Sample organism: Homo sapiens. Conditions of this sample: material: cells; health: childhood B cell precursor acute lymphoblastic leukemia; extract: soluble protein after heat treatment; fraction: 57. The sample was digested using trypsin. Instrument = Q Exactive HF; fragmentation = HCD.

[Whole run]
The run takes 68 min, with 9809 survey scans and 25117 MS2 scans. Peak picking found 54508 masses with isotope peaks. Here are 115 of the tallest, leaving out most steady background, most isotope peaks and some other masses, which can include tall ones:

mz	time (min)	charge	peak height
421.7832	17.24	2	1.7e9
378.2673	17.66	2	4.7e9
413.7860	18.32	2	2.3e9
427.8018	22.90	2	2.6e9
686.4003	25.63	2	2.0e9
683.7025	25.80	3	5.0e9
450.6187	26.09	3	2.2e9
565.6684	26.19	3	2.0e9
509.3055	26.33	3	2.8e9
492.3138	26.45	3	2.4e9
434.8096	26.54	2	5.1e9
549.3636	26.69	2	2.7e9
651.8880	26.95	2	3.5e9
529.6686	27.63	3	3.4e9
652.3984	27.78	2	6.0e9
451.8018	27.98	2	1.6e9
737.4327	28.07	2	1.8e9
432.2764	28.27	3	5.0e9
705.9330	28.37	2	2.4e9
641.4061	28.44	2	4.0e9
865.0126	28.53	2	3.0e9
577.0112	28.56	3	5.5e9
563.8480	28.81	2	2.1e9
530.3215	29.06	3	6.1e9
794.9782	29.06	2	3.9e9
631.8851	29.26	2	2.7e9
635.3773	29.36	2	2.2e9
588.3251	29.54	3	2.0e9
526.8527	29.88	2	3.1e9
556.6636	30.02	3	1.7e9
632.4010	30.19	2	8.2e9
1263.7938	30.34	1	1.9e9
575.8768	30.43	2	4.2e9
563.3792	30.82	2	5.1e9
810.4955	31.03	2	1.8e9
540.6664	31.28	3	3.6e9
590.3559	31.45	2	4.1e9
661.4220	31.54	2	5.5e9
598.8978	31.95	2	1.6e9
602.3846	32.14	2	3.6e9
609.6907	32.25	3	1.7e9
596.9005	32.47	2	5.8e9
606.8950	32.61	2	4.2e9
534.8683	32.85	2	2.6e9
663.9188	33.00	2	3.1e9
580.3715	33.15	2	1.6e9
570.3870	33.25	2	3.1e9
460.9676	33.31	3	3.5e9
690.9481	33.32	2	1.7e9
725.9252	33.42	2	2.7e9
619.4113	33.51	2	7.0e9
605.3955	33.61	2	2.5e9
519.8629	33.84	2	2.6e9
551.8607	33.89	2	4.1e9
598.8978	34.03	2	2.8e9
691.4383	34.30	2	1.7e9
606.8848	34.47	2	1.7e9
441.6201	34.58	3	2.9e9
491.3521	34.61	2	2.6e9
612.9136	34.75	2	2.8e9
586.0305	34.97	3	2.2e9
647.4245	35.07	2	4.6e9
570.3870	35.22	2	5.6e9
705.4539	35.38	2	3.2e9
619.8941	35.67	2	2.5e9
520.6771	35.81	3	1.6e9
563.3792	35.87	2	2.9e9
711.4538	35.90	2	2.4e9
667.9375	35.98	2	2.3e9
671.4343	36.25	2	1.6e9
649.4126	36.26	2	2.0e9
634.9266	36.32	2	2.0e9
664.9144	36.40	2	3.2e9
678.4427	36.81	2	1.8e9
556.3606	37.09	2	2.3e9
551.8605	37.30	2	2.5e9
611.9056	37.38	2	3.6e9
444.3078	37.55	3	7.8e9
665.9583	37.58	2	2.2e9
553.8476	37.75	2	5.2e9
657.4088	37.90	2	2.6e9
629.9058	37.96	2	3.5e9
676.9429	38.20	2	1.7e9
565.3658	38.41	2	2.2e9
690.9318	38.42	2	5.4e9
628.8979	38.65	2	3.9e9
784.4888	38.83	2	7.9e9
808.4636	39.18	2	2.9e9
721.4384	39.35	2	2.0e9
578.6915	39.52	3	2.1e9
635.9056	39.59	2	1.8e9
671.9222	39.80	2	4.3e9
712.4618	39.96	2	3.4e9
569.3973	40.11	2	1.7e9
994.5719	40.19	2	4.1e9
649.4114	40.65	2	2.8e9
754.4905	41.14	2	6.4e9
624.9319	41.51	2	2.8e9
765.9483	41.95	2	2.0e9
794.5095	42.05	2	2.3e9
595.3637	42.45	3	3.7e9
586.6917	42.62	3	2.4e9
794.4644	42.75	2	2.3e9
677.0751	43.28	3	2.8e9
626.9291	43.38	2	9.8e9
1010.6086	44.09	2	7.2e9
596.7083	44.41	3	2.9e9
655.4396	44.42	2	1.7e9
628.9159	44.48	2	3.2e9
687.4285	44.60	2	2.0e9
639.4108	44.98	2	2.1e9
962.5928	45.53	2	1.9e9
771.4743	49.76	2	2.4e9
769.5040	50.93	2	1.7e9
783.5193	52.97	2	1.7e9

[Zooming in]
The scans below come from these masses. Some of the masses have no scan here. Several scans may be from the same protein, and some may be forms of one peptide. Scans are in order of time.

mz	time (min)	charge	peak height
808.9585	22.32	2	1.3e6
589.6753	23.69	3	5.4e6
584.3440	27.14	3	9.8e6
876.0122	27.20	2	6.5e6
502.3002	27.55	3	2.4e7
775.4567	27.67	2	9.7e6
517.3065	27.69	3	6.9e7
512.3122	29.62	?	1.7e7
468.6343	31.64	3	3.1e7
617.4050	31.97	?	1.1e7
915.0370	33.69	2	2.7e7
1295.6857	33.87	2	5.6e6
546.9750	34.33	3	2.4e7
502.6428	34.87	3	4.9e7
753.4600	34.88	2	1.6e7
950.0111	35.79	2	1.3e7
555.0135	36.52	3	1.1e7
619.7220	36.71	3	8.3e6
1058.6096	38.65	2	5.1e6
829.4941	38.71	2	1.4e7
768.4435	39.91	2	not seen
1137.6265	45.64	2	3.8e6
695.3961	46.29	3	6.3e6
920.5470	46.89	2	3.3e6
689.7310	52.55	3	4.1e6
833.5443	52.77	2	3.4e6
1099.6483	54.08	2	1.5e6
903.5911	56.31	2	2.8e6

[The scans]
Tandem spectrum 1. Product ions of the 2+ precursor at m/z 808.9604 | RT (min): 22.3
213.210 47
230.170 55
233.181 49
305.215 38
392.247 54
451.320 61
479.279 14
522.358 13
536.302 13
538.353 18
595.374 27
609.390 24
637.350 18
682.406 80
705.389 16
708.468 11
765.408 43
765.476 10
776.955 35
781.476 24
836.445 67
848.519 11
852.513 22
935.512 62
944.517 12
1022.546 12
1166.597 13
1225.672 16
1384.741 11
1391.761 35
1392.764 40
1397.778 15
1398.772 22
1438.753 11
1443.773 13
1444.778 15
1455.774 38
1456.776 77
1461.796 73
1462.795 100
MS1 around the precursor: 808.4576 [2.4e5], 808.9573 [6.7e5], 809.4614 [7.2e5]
Candidate: [+304.2071]-SSGTQAVSGSK[+304.2071] [firm]
Source protein: Methylosome protein WDR77 (WDR77, Q9BQA1)
Annotated peaks:
305.215  tag ion
392.247  b1
451.320  y1
479.279  b2
536.302  b3
538.353  y2
595.374  y3
637.350  b4
682.406  y4
765.408  b5
781.476  y5
836.445  b6
852.513  y6
935.512  b7
1022.546  b8
1166.597  b10
1225.672  y10

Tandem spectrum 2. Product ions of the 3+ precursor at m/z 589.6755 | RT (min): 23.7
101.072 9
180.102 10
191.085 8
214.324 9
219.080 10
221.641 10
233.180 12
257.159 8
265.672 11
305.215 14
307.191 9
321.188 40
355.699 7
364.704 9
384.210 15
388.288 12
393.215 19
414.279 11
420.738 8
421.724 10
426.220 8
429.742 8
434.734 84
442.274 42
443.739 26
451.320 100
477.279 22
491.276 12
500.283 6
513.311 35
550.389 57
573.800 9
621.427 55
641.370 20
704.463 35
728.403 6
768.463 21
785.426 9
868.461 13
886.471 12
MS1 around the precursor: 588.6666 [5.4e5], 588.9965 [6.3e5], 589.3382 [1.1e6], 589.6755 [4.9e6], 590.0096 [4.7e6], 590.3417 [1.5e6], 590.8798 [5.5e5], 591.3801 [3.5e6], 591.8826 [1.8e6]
Candidate: [+304.2071]-HAQSGTIM[+15.9949]AVK[+304.2071] [firm]
Source protein: Dual specificity mitogen-activated protein kinase kinase 3 (MAP2K3, P46734)
Annotated peaks:
101.072  immonium Q
191.085  int. M[+15.9949]A-28
219.080  int. M[+15.9949]A
221.641  b1^2
257.159  b2^2
305.215  tag ion
321.188  b3^2
355.699  b4-18^2
364.704  b4^2
384.210  b5-18^2
393.215  b5^2
414.279  a1
434.734  b6-18^2
442.274  b1
443.739  b6^2
451.320  y1
491.276  b7-18^2
500.283  b7^2
513.311  b2
550.389  y2
573.800  b8^2
621.427  y3
641.370  b3
704.463  y4-64
728.403  b4
768.463  y4
785.426  b5
868.461  b6-18
886.471  b6

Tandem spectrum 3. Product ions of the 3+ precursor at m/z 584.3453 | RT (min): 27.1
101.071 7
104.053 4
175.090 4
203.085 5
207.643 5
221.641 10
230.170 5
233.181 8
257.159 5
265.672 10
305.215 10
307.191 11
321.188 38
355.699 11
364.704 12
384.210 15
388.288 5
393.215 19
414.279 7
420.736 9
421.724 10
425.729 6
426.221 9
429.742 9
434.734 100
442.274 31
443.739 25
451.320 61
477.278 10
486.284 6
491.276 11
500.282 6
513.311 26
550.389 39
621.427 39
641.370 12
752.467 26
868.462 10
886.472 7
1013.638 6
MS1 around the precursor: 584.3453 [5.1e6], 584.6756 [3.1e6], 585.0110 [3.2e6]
Compared with scan 2, the neutral mass is about 15.99 Da lighter. The peaks in common include that scan's b4^2, b5^2, b6, b6^2, b7^2, y1, y2 and y3. Moved by the same mass: scan 2's y4 to 752.467.
Candidate: [+304.2071]-HAQSGTIMAVK[+304.2071] [firm]
Source protein: Dual specificity mitogen-activated protein kinase kinase 3 (MAP2K3, P46734)
Annotated peaks:
101.071  immonium Q
104.053  immonium M
175.090  int. MA-28
203.085  int. MA
221.641  b1^2
257.159  b2^2
305.215  tag ion
321.188  b3^2
355.699  b4-18^2
364.704  b4^2
384.210  b5-18^2
393.215  b5^2
414.279  a1
434.734  b6-18^2
442.274  b1
443.739  b6^2
451.320  y1
491.276  b7-18^2
500.282  b7^2
513.311  b2
550.389  y2
621.427  y3
641.370  b3
752.467  y4
868.462  b6-18
886.472  b6

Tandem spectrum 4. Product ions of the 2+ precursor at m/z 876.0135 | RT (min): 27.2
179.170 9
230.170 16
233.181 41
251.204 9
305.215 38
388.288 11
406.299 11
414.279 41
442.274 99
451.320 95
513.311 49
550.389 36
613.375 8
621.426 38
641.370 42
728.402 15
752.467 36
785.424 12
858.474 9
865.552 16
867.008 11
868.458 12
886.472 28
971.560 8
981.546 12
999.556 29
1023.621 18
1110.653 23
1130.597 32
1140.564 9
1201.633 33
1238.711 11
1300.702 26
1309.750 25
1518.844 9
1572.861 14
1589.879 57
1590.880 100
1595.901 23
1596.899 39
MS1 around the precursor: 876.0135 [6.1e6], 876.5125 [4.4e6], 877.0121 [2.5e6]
The same neutral mass as scan 3, at another charge and at about the same time. The peaks in common include scan 3's b1, b2, b3, b6, y1, y2, y3 and y4.
Candidate: [+304.2071]-HAQSGTIMAVK[+304.2071] [firm]
Source protein: Dual specificity mitogen-activated protein kinase kinase 3 (MAP2K3, P46734)
Annotated peaks:
305.215  tag ion
414.279  a1
442.274  b1
451.320  y1
513.311  b2
550.389  y2
613.375  a3
621.426  y3
641.370  b3
728.402  b4
752.467  y4
785.424  b5
858.474  a6
865.552  y5
867.008  prec-18^2
868.458  b6-18
886.472  b6
971.560  a7
981.546  b7-18
999.556  b7
1023.621  y7
1110.653  y8
1130.597  b8
1201.633  b9
1238.711  y9
1300.702  b10
1309.750  y10

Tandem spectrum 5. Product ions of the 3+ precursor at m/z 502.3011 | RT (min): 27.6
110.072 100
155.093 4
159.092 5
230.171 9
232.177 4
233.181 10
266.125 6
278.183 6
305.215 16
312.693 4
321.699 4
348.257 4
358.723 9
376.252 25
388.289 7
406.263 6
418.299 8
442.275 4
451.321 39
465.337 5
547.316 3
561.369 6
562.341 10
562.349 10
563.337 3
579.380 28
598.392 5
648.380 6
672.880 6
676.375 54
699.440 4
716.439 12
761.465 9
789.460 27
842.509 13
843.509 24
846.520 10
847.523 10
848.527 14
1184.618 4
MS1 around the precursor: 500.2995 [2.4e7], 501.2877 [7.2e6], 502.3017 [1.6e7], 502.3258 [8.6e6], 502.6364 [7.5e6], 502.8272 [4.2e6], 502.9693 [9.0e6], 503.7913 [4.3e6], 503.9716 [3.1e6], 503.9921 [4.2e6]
Candidate: [+304.2071]-AWNLHQK[+304.2071] [firm]
Source protein: D-glutamate cyclase, mitochondrial (DGLUCY, Q7Z3D6)
Annotated peaks:
110.072  immonium H
159.092  immonium W
266.125  int. HQ
305.215  tag ion
348.257  a1
358.723  y3^2
376.252  b1
451.321  y1
561.369  y2-18
562.349  y2-17
579.380  y2
648.380  a3
676.375  b3
716.439  y3
761.465  a4
789.460  b4

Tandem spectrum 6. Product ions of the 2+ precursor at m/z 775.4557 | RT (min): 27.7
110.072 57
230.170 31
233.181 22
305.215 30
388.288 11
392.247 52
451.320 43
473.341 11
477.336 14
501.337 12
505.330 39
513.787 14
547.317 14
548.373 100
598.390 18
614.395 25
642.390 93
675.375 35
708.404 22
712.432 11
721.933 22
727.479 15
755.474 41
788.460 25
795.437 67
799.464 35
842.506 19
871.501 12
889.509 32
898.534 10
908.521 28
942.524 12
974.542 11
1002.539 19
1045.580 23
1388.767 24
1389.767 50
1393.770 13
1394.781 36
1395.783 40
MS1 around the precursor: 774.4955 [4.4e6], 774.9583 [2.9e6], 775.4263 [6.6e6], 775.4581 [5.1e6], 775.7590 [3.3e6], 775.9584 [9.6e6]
Candidate: [+304.2071]-SIHISC[+57.0215]PK[+304.2071] [firm]
Source protein: Proteasomal ATPase-associated factor 1 (PAAF1, Q9BRP4)
Annotated peaks:
110.072  immonium H
305.215  tag ion
392.247  b1
451.320  y1
477.336  a2
505.330  b2
548.373  y2
614.395  a3
642.390  b3
708.404  y3
727.479  a4
755.474  b4
795.437  y4
842.506  b5
908.521  y5
974.542  a6
1002.539  b6
1045.580  y6
Probably mixed in: [+304.2071]-NQQITHANNTVSNFK[+304.2071], 3+, precursor 775.43. Ions: b2 547.317, y2 598.390, b3 675.375, y3 712.432, b4 788.460, y4 799.464, b5 889.509, y5 898.534

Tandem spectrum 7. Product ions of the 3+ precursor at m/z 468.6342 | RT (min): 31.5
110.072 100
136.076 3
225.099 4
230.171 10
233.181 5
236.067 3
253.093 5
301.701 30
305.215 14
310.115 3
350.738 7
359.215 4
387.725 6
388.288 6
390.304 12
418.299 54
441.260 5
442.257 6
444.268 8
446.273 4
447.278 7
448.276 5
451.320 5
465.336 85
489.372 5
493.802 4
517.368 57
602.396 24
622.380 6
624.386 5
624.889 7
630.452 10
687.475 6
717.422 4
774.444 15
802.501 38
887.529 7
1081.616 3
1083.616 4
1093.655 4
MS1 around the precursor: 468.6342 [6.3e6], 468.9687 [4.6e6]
Candidate: no reliable match

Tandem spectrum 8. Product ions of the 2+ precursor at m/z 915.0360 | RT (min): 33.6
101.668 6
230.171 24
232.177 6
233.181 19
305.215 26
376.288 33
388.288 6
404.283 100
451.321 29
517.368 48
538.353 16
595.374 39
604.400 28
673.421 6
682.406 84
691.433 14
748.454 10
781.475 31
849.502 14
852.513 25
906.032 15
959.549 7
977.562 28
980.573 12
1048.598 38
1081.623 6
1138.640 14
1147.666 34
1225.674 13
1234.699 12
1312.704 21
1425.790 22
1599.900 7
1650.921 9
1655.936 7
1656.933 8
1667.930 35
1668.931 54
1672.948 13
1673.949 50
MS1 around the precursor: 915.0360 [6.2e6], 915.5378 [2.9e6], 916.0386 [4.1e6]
Relative to scan 1, the neutral mass is about 212.15 Da heavier. Recurring here: scan 1's y1, y2, y3, y4, y5, y6 and y10. Shifted by that mass: scan 1's b1 to 604.400 (b3 here), b2 to 691.433 (b4 here), b3 to 748.454 (b5 here), b4 to 849.502 (b6 here), b5 to 977.562 (b7 here).
Candidate: [+304.2071]-VLSSGTQAVSGSK[+304.2071] [firm]
Source protein: Methylosome protein WDR77 (WDR77, Q9BQA1)
Annotated peaks:
305.215  tag ion
376.288  a1
404.283  b1
451.321  y1
517.368  b2
538.353  y2
595.374  y3
604.400  b3
673.421  b4-18
682.406  y4
691.433  b4
748.454  b5
781.475  y5
849.502  b6
852.513  y6
906.032  prec-18^2
959.549  b7-18
977.562  b7
980.573  y7
1048.598  b8
1081.623  y8
1138.640  y9
1147.666  b9
1225.674  y10
1234.699  b10
1312.704  y11
1425.790  y12

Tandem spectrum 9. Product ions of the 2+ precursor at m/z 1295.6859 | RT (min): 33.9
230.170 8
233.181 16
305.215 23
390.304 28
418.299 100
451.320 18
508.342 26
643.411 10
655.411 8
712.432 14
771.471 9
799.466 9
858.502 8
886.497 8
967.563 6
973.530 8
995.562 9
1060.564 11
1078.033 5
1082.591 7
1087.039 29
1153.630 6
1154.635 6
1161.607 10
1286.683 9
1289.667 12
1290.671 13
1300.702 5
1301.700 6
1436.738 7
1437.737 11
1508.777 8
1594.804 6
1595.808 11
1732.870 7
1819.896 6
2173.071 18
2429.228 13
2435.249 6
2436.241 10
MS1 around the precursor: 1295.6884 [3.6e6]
Candidate: [+304.2071]-LPQQSHSAFGATSSSSGFGK[+304.2071] picked at isotope +1 [firm]
Source protein: ATP-dependent RNA helicase DDX42 (DDX42, Q86XP3)
Annotated peaks:
305.215  tag ion
390.304  a1
418.299  b1
451.320  y1
508.342  y2
643.411  b3
655.411  y3
712.432  y4
771.471  b4
799.466  y5
858.502  b5
886.497  y6
967.563  a6
973.530  y7
995.562  b6
1060.564  y8
1078.033  y19-17^2
1082.591  b7
1153.630  b8
1154.635  b8+i
1161.607  y9
1289.667  y11
1290.671  y11+i
1300.702  b9
1301.700  b9+i
1436.738  y12
1437.737  y12+i
1594.804  y14
1595.808  y14+i

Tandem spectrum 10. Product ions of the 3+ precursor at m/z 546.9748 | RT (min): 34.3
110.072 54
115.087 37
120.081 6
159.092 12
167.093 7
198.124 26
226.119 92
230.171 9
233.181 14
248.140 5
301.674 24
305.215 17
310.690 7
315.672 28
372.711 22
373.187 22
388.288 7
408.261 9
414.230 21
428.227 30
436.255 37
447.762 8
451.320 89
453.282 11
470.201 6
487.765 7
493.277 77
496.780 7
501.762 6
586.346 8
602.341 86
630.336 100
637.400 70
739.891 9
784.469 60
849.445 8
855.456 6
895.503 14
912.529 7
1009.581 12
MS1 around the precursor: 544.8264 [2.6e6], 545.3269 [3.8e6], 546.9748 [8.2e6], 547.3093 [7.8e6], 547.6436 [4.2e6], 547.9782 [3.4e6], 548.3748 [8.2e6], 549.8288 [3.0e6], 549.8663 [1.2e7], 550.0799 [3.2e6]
Candidate: [+304.2071]-MGHPQFWK[+304.2071] [firm]
Source protein: D-glutamate cyclase, mitochondrial (DGLUCY, Q7Z3D6)
Annotated peaks:
110.072  immonium H
120.081  immonium F
159.092  immonium W
198.124  int. PQ-28
226.119  int. PQ
305.215  tag ion
310.690  y2-17^2
315.672  b3^2
373.187  int. PQF
408.261  a1
428.227  b5^2
436.255  b1
451.320  y1
493.277  b2
496.780  y5-17^2
501.762  b6^2
630.336  b3
637.400  y2
784.469  y3
855.456  b5
895.503  y4-17
912.529  y4
1009.581  y5

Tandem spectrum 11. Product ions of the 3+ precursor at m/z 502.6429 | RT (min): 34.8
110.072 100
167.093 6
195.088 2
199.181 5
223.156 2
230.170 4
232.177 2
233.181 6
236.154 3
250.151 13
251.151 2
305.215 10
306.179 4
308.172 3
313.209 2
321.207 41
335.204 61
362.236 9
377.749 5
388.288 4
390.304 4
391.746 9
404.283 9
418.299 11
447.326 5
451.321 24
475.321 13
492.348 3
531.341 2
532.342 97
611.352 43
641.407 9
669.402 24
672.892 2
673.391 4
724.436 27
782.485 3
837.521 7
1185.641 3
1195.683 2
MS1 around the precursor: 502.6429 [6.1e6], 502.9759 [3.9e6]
Candidate: [+304.2071]-GIGHLLC[+57.0215]K[+304.2071] [firm]
Source protein: D-glutamate cyclase, mitochondrial (DGLUCY, Q7Z3D6)
Annotated peaks:
110.072  immonium H
167.093  int. GH-28
195.088  int. GH
223.156  int. HL-28
251.151  int. HL
305.215  tag ion
306.179  y2^2
308.172  int. IGH
335.204  b4^2
362.236  b1
391.746  b5^2
447.326  a2
451.321  y1
475.321  b2
532.342  b3
611.352  y2
641.407  a4
669.402  b4
724.436  y3
782.485  b5
837.521  y4

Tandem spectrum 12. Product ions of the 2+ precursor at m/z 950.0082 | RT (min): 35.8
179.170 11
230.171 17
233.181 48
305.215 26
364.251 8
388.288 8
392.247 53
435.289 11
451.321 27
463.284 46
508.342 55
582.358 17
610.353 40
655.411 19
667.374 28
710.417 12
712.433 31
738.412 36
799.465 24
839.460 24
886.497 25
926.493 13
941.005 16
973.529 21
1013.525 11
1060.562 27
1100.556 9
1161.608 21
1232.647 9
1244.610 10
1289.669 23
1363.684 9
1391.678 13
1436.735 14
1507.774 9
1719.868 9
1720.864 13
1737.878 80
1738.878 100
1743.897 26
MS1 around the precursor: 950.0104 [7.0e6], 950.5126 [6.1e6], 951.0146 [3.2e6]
Candidate: [+304.2071]-SAFGATSSSSGFGK[+304.2071] [firm]
Source protein: ATP-dependent RNA helicase DDX42 (DDX42, Q86XP3)
Annotated peaks:
305.215  tag ion
364.251  a1
392.247  b1
435.289  a2
451.321  y1
463.284  b2
508.342  y2
582.358  a3
610.353  b3
655.411  y3
667.374  b4
710.417  a5
712.433  y4
738.412  b5
799.465  y5
839.460  b6
886.497  y6
926.493  b7
941.005  prec-18^2
973.529  y7
1013.525  b8
1060.562  y8
1100.556  b9
1161.608  y9
1232.647  y10
1244.610  b11
1289.669  y11
1363.684  a12
1391.678  b12
1436.735  y12
1507.774  y13

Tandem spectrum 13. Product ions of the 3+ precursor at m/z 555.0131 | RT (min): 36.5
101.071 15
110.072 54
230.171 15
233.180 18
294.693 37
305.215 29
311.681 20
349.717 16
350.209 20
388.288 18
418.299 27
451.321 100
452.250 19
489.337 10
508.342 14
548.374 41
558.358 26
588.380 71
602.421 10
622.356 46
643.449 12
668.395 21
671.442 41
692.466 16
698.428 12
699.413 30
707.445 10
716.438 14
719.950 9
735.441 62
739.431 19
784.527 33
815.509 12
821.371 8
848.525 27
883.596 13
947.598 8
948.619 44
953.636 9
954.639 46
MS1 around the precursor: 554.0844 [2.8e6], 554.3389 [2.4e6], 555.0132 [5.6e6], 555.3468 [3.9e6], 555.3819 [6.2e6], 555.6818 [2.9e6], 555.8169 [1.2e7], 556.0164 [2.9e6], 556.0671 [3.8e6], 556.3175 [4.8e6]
Candidate: [+304.2071]-M[+15.9949]LGILVQHK[+304.2071] [firm]
Source protein: D-glutamate cyclase, mitochondrial (DGLUCY, Q7Z3D6)
Annotated peaks:
101.071  immonium Q
110.072  immonium H
294.693  y2^2
305.215  tag ion
350.209  y3-17^2
451.321  y1
452.250  b1
558.358  b3-64
588.380  y2
622.356  b3
671.442  b4-64
698.428  y3-18
699.413  y3-17
707.445  a4
716.438  y3
735.441  b4
784.527  b5-64
815.509  y4
848.525  b5
883.596  b6-64
947.598  b6

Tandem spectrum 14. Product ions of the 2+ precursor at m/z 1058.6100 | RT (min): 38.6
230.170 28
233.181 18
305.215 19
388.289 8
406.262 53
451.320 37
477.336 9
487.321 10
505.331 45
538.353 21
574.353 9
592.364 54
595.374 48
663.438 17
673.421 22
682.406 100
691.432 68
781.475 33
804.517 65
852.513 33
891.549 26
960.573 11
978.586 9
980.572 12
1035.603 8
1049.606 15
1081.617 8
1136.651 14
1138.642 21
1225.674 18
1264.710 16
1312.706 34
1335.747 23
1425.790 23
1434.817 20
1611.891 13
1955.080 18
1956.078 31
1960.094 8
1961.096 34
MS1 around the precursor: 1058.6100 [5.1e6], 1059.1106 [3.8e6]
Against scan 8, this peptide measures about 287.15 Da heavier. Shared peaks include scan 8's y5, y6, y7, y8, y9, y10, y11 and y12. Shifted by that mass: scan 8's b1 to 691.432 (b4 here), b2 to 804.517 (b5 here), b3 to 891.549 (b6 here), b4 to 978.586 (b7 here), b5 to 1035.603 (b8 here).
Candidate: [+304.2071]-TVSVLSSGTQAVSGSK[+304.2071] [firm]
Source protein: Methylosome protein WDR77 (WDR77, Q9BQA1)
Annotated peaks:
305.215  tag ion
406.262  b1
451.320  y1
477.336  a2
487.321  b2-18
505.331  b2
538.353  y2
574.353  b3-18
592.364  b3
595.374  y3
663.438  a4
673.421  b4-18
682.406  y4
691.432  b4
781.475  y5
804.517  b5
852.513  y6
891.549  b6
960.573  b7-18
978.586  b7
980.572  y7
1035.603  b8
1049.606  prec-18^2
1081.617  y8
1136.651  b9
1138.642  y9
1225.674  y10
1264.710  b10
1312.706  y11
1335.747  b11
1425.790  y12
1434.817  b12
1611.891  y14

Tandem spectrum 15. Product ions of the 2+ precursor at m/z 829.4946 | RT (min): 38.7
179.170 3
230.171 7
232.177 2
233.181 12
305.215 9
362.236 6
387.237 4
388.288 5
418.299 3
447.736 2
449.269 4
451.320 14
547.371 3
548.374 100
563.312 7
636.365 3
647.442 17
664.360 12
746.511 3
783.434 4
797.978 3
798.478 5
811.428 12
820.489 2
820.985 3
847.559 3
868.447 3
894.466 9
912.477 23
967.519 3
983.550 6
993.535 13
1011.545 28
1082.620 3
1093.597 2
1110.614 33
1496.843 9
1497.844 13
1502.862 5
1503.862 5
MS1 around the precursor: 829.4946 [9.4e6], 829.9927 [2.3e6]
Candidate: [+304.2071]-GSNTFTVVPK[+304.2071] [firm]
Source protein: Taperin (TPRN, Q4KMQ1)
Annotated peaks:
305.215  tag ion
362.236  b1
449.269  b2
451.320  y1
548.374  y2
563.312  b3
636.365  a4
647.442  y3
664.360  b4
746.511  y4
783.434  a5
811.428  b5
820.489  prec-18^2
820.985  prec-17^2
847.559  y5
894.466  b6-18
912.477  b6
983.550  a7
993.535  b7-18
1011.545  b7
1082.620  a8
1093.597  b8-17
1110.614  b8

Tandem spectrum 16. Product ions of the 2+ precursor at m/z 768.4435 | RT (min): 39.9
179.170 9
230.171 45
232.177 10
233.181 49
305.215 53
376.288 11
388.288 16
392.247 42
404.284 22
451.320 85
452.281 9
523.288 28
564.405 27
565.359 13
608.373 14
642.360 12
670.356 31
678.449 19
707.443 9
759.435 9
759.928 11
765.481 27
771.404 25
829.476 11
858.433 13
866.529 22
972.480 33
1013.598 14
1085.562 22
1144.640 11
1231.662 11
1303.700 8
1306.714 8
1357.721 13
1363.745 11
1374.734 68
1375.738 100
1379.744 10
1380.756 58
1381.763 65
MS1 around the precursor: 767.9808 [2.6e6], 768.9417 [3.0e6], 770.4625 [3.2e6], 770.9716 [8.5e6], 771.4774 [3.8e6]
Candidate: [+304.2071]-SMFTSNLK[+304.2071] [firm]
Source protein: Kelch repeat and BTB domain-containing protein 4 (KBTBD4, Q9NVX7)
Annotated peaks:
305.215  tag ion
392.247  b1
451.320  y1
523.288  b2
564.405  y2
642.360  a3
670.356  b3
678.449  y3
759.435  prec-18^2
759.928  prec-17^2
765.481  y4
771.404  b4
858.433  b5
866.529  y5
972.480  b6
1013.598  y6
1085.562  b7
1144.640  y7

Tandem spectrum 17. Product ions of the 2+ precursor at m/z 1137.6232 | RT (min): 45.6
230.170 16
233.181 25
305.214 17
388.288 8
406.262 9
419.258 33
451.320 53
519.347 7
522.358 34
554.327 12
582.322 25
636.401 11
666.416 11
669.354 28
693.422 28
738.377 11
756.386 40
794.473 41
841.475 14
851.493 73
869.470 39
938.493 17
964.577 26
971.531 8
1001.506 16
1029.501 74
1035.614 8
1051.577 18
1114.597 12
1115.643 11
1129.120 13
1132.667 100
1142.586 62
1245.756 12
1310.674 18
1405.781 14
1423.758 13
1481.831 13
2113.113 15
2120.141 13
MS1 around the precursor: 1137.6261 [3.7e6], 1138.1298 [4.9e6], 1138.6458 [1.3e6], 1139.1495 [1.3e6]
Candidate: [+304.2071]-NYSSIC[+57.0215]LPAIGTGNAK[+304.2071] [firm]
Source protein: Protein mono-ADP-ribosyltransferase PARP14 (PARP14, Q460N5)
Annotated peaks:
305.214  tag ion
419.258  b1
451.320  y1
522.358  y2
554.327  a2
582.322  b2
636.401  y3
669.354  b3
693.422  y4
738.377  b4-18
756.386  b4
794.473  y5
841.475  a5
851.493  y6
869.470  b5
964.577  y7
1001.506  a6
1029.501  b6
1035.614  y8
1114.597  a7
1115.643  y9-17
1129.120  prec-17^2
1132.667  y9
1142.586  b7
1245.756  y10
1310.674  b9
1405.781  y11
1423.758  b10

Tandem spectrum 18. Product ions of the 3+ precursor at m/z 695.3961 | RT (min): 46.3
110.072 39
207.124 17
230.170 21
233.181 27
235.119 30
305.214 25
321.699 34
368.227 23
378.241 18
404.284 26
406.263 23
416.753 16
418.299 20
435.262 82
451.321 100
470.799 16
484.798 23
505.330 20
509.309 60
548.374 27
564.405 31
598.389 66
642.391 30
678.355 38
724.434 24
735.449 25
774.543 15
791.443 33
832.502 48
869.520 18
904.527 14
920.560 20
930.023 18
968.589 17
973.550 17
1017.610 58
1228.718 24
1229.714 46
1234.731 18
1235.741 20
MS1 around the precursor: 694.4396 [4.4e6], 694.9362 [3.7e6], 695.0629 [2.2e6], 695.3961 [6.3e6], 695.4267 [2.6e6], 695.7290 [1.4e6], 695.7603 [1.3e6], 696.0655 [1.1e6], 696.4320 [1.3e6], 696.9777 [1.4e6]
Candidate: [+304.2071]-VGGC[+57.0215]LLSLM[+15.9949]PHFK[+304.2071] picked at isotope +1 [firm]
Source protein: Rho guanine nucleotide exchange factor 6 (ARHGEF6, Q15052)
Annotated peaks:
110.072  immonium H
305.214  tag ion
368.227  y3^2
404.284  b1
416.753  y4^2
451.321  y1
598.389  y2
678.355  b4
735.449  y3
791.443  b5
832.502  y4
904.527  b6
973.550  b7-18

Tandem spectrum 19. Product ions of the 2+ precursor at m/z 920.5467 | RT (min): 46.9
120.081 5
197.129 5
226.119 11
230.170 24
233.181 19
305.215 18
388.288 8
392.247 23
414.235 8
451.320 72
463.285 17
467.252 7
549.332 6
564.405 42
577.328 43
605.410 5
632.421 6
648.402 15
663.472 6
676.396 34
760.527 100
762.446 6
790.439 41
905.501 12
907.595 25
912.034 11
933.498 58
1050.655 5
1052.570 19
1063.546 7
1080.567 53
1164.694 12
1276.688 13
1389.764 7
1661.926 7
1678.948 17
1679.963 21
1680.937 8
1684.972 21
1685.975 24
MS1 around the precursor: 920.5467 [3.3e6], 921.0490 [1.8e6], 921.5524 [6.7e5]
Candidate: [+304.2071]-SANVNE[+14.0157]FPVLK[+304.2071] [good]
Source protein: Exportin-2 (CSE1L, P55060)
Annotated peaks:
120.081  immonium F
197.129  int. PV
305.215  tag ion
392.247  b1
451.320  y1
463.285  b2
549.332  a3
564.405  y2
577.328  b3
648.402  a4
663.472  y3
676.396  b4
760.527  y4
762.446  a5
790.439  b5
905.501  a6
907.595  y5
912.034  prec-17^2
933.498  b6
1050.655  y6
1052.570  a7
1063.546  b7-17
1080.567  b7
1164.694  y7
1276.688  b9
1389.764  b10

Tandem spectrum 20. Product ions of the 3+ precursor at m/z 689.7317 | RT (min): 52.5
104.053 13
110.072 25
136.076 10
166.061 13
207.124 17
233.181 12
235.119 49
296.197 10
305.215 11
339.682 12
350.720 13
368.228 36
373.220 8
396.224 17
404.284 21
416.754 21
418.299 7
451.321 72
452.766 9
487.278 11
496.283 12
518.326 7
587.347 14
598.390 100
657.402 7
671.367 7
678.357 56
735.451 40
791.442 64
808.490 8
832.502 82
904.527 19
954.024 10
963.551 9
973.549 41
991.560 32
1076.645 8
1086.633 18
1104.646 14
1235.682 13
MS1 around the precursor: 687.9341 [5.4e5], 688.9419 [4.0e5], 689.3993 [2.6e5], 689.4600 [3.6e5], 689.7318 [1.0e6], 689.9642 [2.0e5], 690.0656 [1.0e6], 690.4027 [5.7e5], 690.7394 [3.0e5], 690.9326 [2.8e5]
Candidate: [+304.2071]-VGGC[+57.0215]LLSLMPHFK[+304.2071] [firm]
Source protein: Rho guanine nucleotide exchange factor 6 (ARHGEF6, Q15052)
Annotated peaks:
104.053  immonium M
110.072  immonium H
207.124  int. PH-28
235.119  int. PH
305.215  tag ion
368.228  y3^2
404.284  b1
416.754  y4^2
451.321  y1
518.326  b3
598.390  y2
678.357  b4
735.451  y3
791.442  b5
832.502  y4
904.527  b6
963.551  y5
973.549  b7-18
991.560  b7
1076.645  a8
1086.633  b8-18
1104.646  b8
1235.682  b9

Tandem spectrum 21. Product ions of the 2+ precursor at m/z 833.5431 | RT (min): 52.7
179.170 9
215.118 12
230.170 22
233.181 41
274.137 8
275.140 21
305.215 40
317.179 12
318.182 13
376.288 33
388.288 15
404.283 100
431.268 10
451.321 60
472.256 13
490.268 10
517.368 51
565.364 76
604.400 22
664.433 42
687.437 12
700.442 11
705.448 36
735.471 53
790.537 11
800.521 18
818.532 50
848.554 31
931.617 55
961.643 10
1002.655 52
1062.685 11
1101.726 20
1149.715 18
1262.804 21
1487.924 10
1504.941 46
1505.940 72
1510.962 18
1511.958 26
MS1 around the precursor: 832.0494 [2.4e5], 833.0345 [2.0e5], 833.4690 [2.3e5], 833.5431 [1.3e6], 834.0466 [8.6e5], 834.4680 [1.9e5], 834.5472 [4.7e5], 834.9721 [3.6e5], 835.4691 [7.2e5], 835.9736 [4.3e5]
Candidate: [+304.2071]-VLSTLLAVNK[+304.2071] [firm]
Source protein: Rho guanine nucleotide exchange factor 6 (ARHGEF6, Q15052)
Annotated peaks:
305.215  tag ion
376.288  a1
404.283  b1
451.321  y1
517.368  b2
565.364  y2
604.400  b3
664.433  y3
687.437  b4-18
705.448  b4
735.471  y4
790.537  a5
800.521  b5-18
818.532  b5
848.554  y5
931.617  b6
961.643  y6
1002.655  b7
1062.685  y7
1101.726  b8
1149.715  y8
1262.804  y9

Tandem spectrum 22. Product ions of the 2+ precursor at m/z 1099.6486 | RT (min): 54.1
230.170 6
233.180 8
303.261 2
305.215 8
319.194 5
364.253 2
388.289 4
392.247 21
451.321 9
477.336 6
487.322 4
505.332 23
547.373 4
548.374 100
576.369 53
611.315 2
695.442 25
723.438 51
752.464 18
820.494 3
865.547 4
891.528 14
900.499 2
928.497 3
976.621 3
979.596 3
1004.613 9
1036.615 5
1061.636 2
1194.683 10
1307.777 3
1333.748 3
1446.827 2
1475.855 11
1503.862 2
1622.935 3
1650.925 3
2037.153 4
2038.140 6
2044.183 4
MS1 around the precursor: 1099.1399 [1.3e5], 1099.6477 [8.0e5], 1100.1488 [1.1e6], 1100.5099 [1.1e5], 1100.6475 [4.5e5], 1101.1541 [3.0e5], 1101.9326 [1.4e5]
Candidate: [+304.2071]-SIAFPAIGTGNLGFPK[+304.2071] [firm]
Source protein: Protein mono-ADP-ribosyltransferase PARP14 (PARP14, Q460N5)
Annotated peaks:
305.215  tag ion
364.253  a1
392.247  b1
451.321  y1
477.336  a2
487.322  b2-18
505.332  b2
548.374  y2
576.369  b3
695.442  y3
723.438  b4
752.464  y4
820.494  b5
865.547  y5
891.528  b6
976.621  a7
979.596  y6
1004.613  b7
1036.615  y7
1061.636  b8
1194.683  y9
1307.777  y10
1333.748  b11
1446.827  b12
1475.855  y12
1503.862  b13
1622.935  y13
1650.925  b14

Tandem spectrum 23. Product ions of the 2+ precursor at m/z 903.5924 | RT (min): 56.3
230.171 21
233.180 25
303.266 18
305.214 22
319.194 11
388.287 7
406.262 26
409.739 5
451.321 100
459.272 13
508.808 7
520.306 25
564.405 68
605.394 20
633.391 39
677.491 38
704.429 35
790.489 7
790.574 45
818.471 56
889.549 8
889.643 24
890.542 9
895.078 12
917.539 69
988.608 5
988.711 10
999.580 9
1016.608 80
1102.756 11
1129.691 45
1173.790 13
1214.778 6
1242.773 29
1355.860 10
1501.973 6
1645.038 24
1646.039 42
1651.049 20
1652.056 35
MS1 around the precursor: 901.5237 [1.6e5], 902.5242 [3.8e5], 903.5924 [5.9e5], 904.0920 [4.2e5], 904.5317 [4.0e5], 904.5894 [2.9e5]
Candidate: [+304.2071]-TNLANVVLLLK[+304.2071] [firm]
Source protein: Pre-mRNA-splicing factor ATP-dependent RNA helicase PRP16 (DHX38, Q92620)
Annotated peaks:
305.214  tag ion
406.262  b1
451.321  y1
520.306  b2
564.405  y2
605.394  a3
633.391  b3
677.491  y3
704.429  b4
790.574  y4
818.471  b5
889.549  a6
889.643  y5
895.078  prec-17^2
917.539  b6
988.608  a7
988.711  y6
999.580  b7-17
1016.608  b7
1102.756  y7
1129.691  b8
1173.790  y8
1214.778  a9
1242.773  b9
1355.860  b10

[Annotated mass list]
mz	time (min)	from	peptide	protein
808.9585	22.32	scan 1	[+304.2071]-SSGTQAVSGSK[+304.2071]	WDR77
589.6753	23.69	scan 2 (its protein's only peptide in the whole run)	[+304.2071]-HAQSGTIM[+15.9949]AVK[+304.2071]	MAP2K3 (rests on one peptide)
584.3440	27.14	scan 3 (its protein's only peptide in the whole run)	[+304.2071]-HAQSGTIMAVK[+304.2071]	MAP2K3 (rests on one peptide)
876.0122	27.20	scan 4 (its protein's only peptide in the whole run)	[+304.2071]-HAQSGTIMAVK[+304.2071]	MAP2K3 (rests on one peptide)
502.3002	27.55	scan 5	[+304.2071]-AWNLHQK[+304.2071]	DGLUCY
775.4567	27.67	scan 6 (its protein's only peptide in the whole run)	[+304.2071]-SIHISC[+57.0215]PK[+304.2071]	PAAF1 (rests on one peptide)
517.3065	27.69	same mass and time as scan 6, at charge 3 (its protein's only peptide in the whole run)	[+304.2071]-SIHISC[+57.0215]PK[+304.2071]	PAAF1 (rests on one peptide)
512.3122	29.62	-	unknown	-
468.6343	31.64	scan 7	unknown	-
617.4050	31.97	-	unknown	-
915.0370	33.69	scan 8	[+304.2071]-VLSSGTQAVSGSK[+304.2071]	WDR77
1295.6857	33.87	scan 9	[+304.2071]-LPQQSHSAFGATSSSSGFGK[+304.2071] picked at isotope +1	DDX42
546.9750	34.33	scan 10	[+304.2071]-MGHPQFWK[+304.2071]	DGLUCY
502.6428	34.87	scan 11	[+304.2071]-GIGHLLC[+57.0215]K[+304.2071]	DGLUCY
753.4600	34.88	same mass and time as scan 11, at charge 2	[+304.2071]-GIGHLLC[+57.0215]K[+304.2071]	DGLUCY
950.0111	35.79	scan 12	[+304.2071]-SAFGATSSSSGFGK[+304.2071]	DDX42
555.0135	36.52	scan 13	[+304.2071]-M[+15.9949]LGILVQHK[+304.2071]	DGLUCY
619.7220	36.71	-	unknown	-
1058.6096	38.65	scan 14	[+304.2071]-TVSVLSSGTQAVSGSK[+304.2071]	WDR77
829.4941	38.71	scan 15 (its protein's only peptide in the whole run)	[+304.2071]-GSNTFTVVPK[+304.2071]	TPRN (rests on one peptide)
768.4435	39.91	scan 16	[+304.2071]-SMFTSNLK[+304.2071]	KBTBD4
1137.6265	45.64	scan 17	[+304.2071]-NYSSIC[+57.0215]LPAIGTGNAK[+304.2071]	PARP14
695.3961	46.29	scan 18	[+304.2071]-VGGC[+57.0215]LLSLM[+15.9949]PHFK[+304.2071] picked at isotope +1	ARHGEF6
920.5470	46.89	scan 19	[+304.2071]-SANVNE[+14.0157]FPVLK[+304.2071]	CSE1L
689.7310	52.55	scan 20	[+304.2071]-VGGC[+57.0215]LLSLMPHFK[+304.2071]	ARHGEF6
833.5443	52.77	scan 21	[+304.2071]-VLSTLLAVNK[+304.2071]	ARHGEF6
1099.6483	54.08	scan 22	[+304.2071]-SIAFPAIGTGNLGFPK[+304.2071]	PARP14
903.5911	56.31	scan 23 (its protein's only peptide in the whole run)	[+304.2071]-TNLANVVLLLK[+304.2071]	DHX38 (rests on one peptide)

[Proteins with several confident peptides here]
- Scans 1, 8 and 14: 3 peptides of Methylosome protein WDR77 (WDR77, Q9BQA1). These scans cover residues 130-145 of its 342 residues.
- Scans 5, 10, 11 and 13: 4 peptides of D-glutamate cyclase, mitochondrial (DGLUCY, Q7Z3D6). These scans cover residues 87-94, 310-317, 379-385 and 571-579 of its 616 residues.
- Scans 9 and 12: 2 peptides of ATP-dependent RNA helicase DDX42 (DDX42, Q86XP3). These scans cover residues 31-50 of its 938 residues.
- Scans 17 and 22: 2 peptides of Protein mono-ADP-ribosyltransferase PARP14 (PARP14, Q460N5). These scans cover residues 1126-1141 and 1322-1337 of its 1801 residues.
- Scans 18, 20 and 21: 2 peptides of Rho guanine nucleotide exchange factor 6 (ARHGEF6, Q15052). These scans cover residues 99-108 and 316-328 of its 776 residues.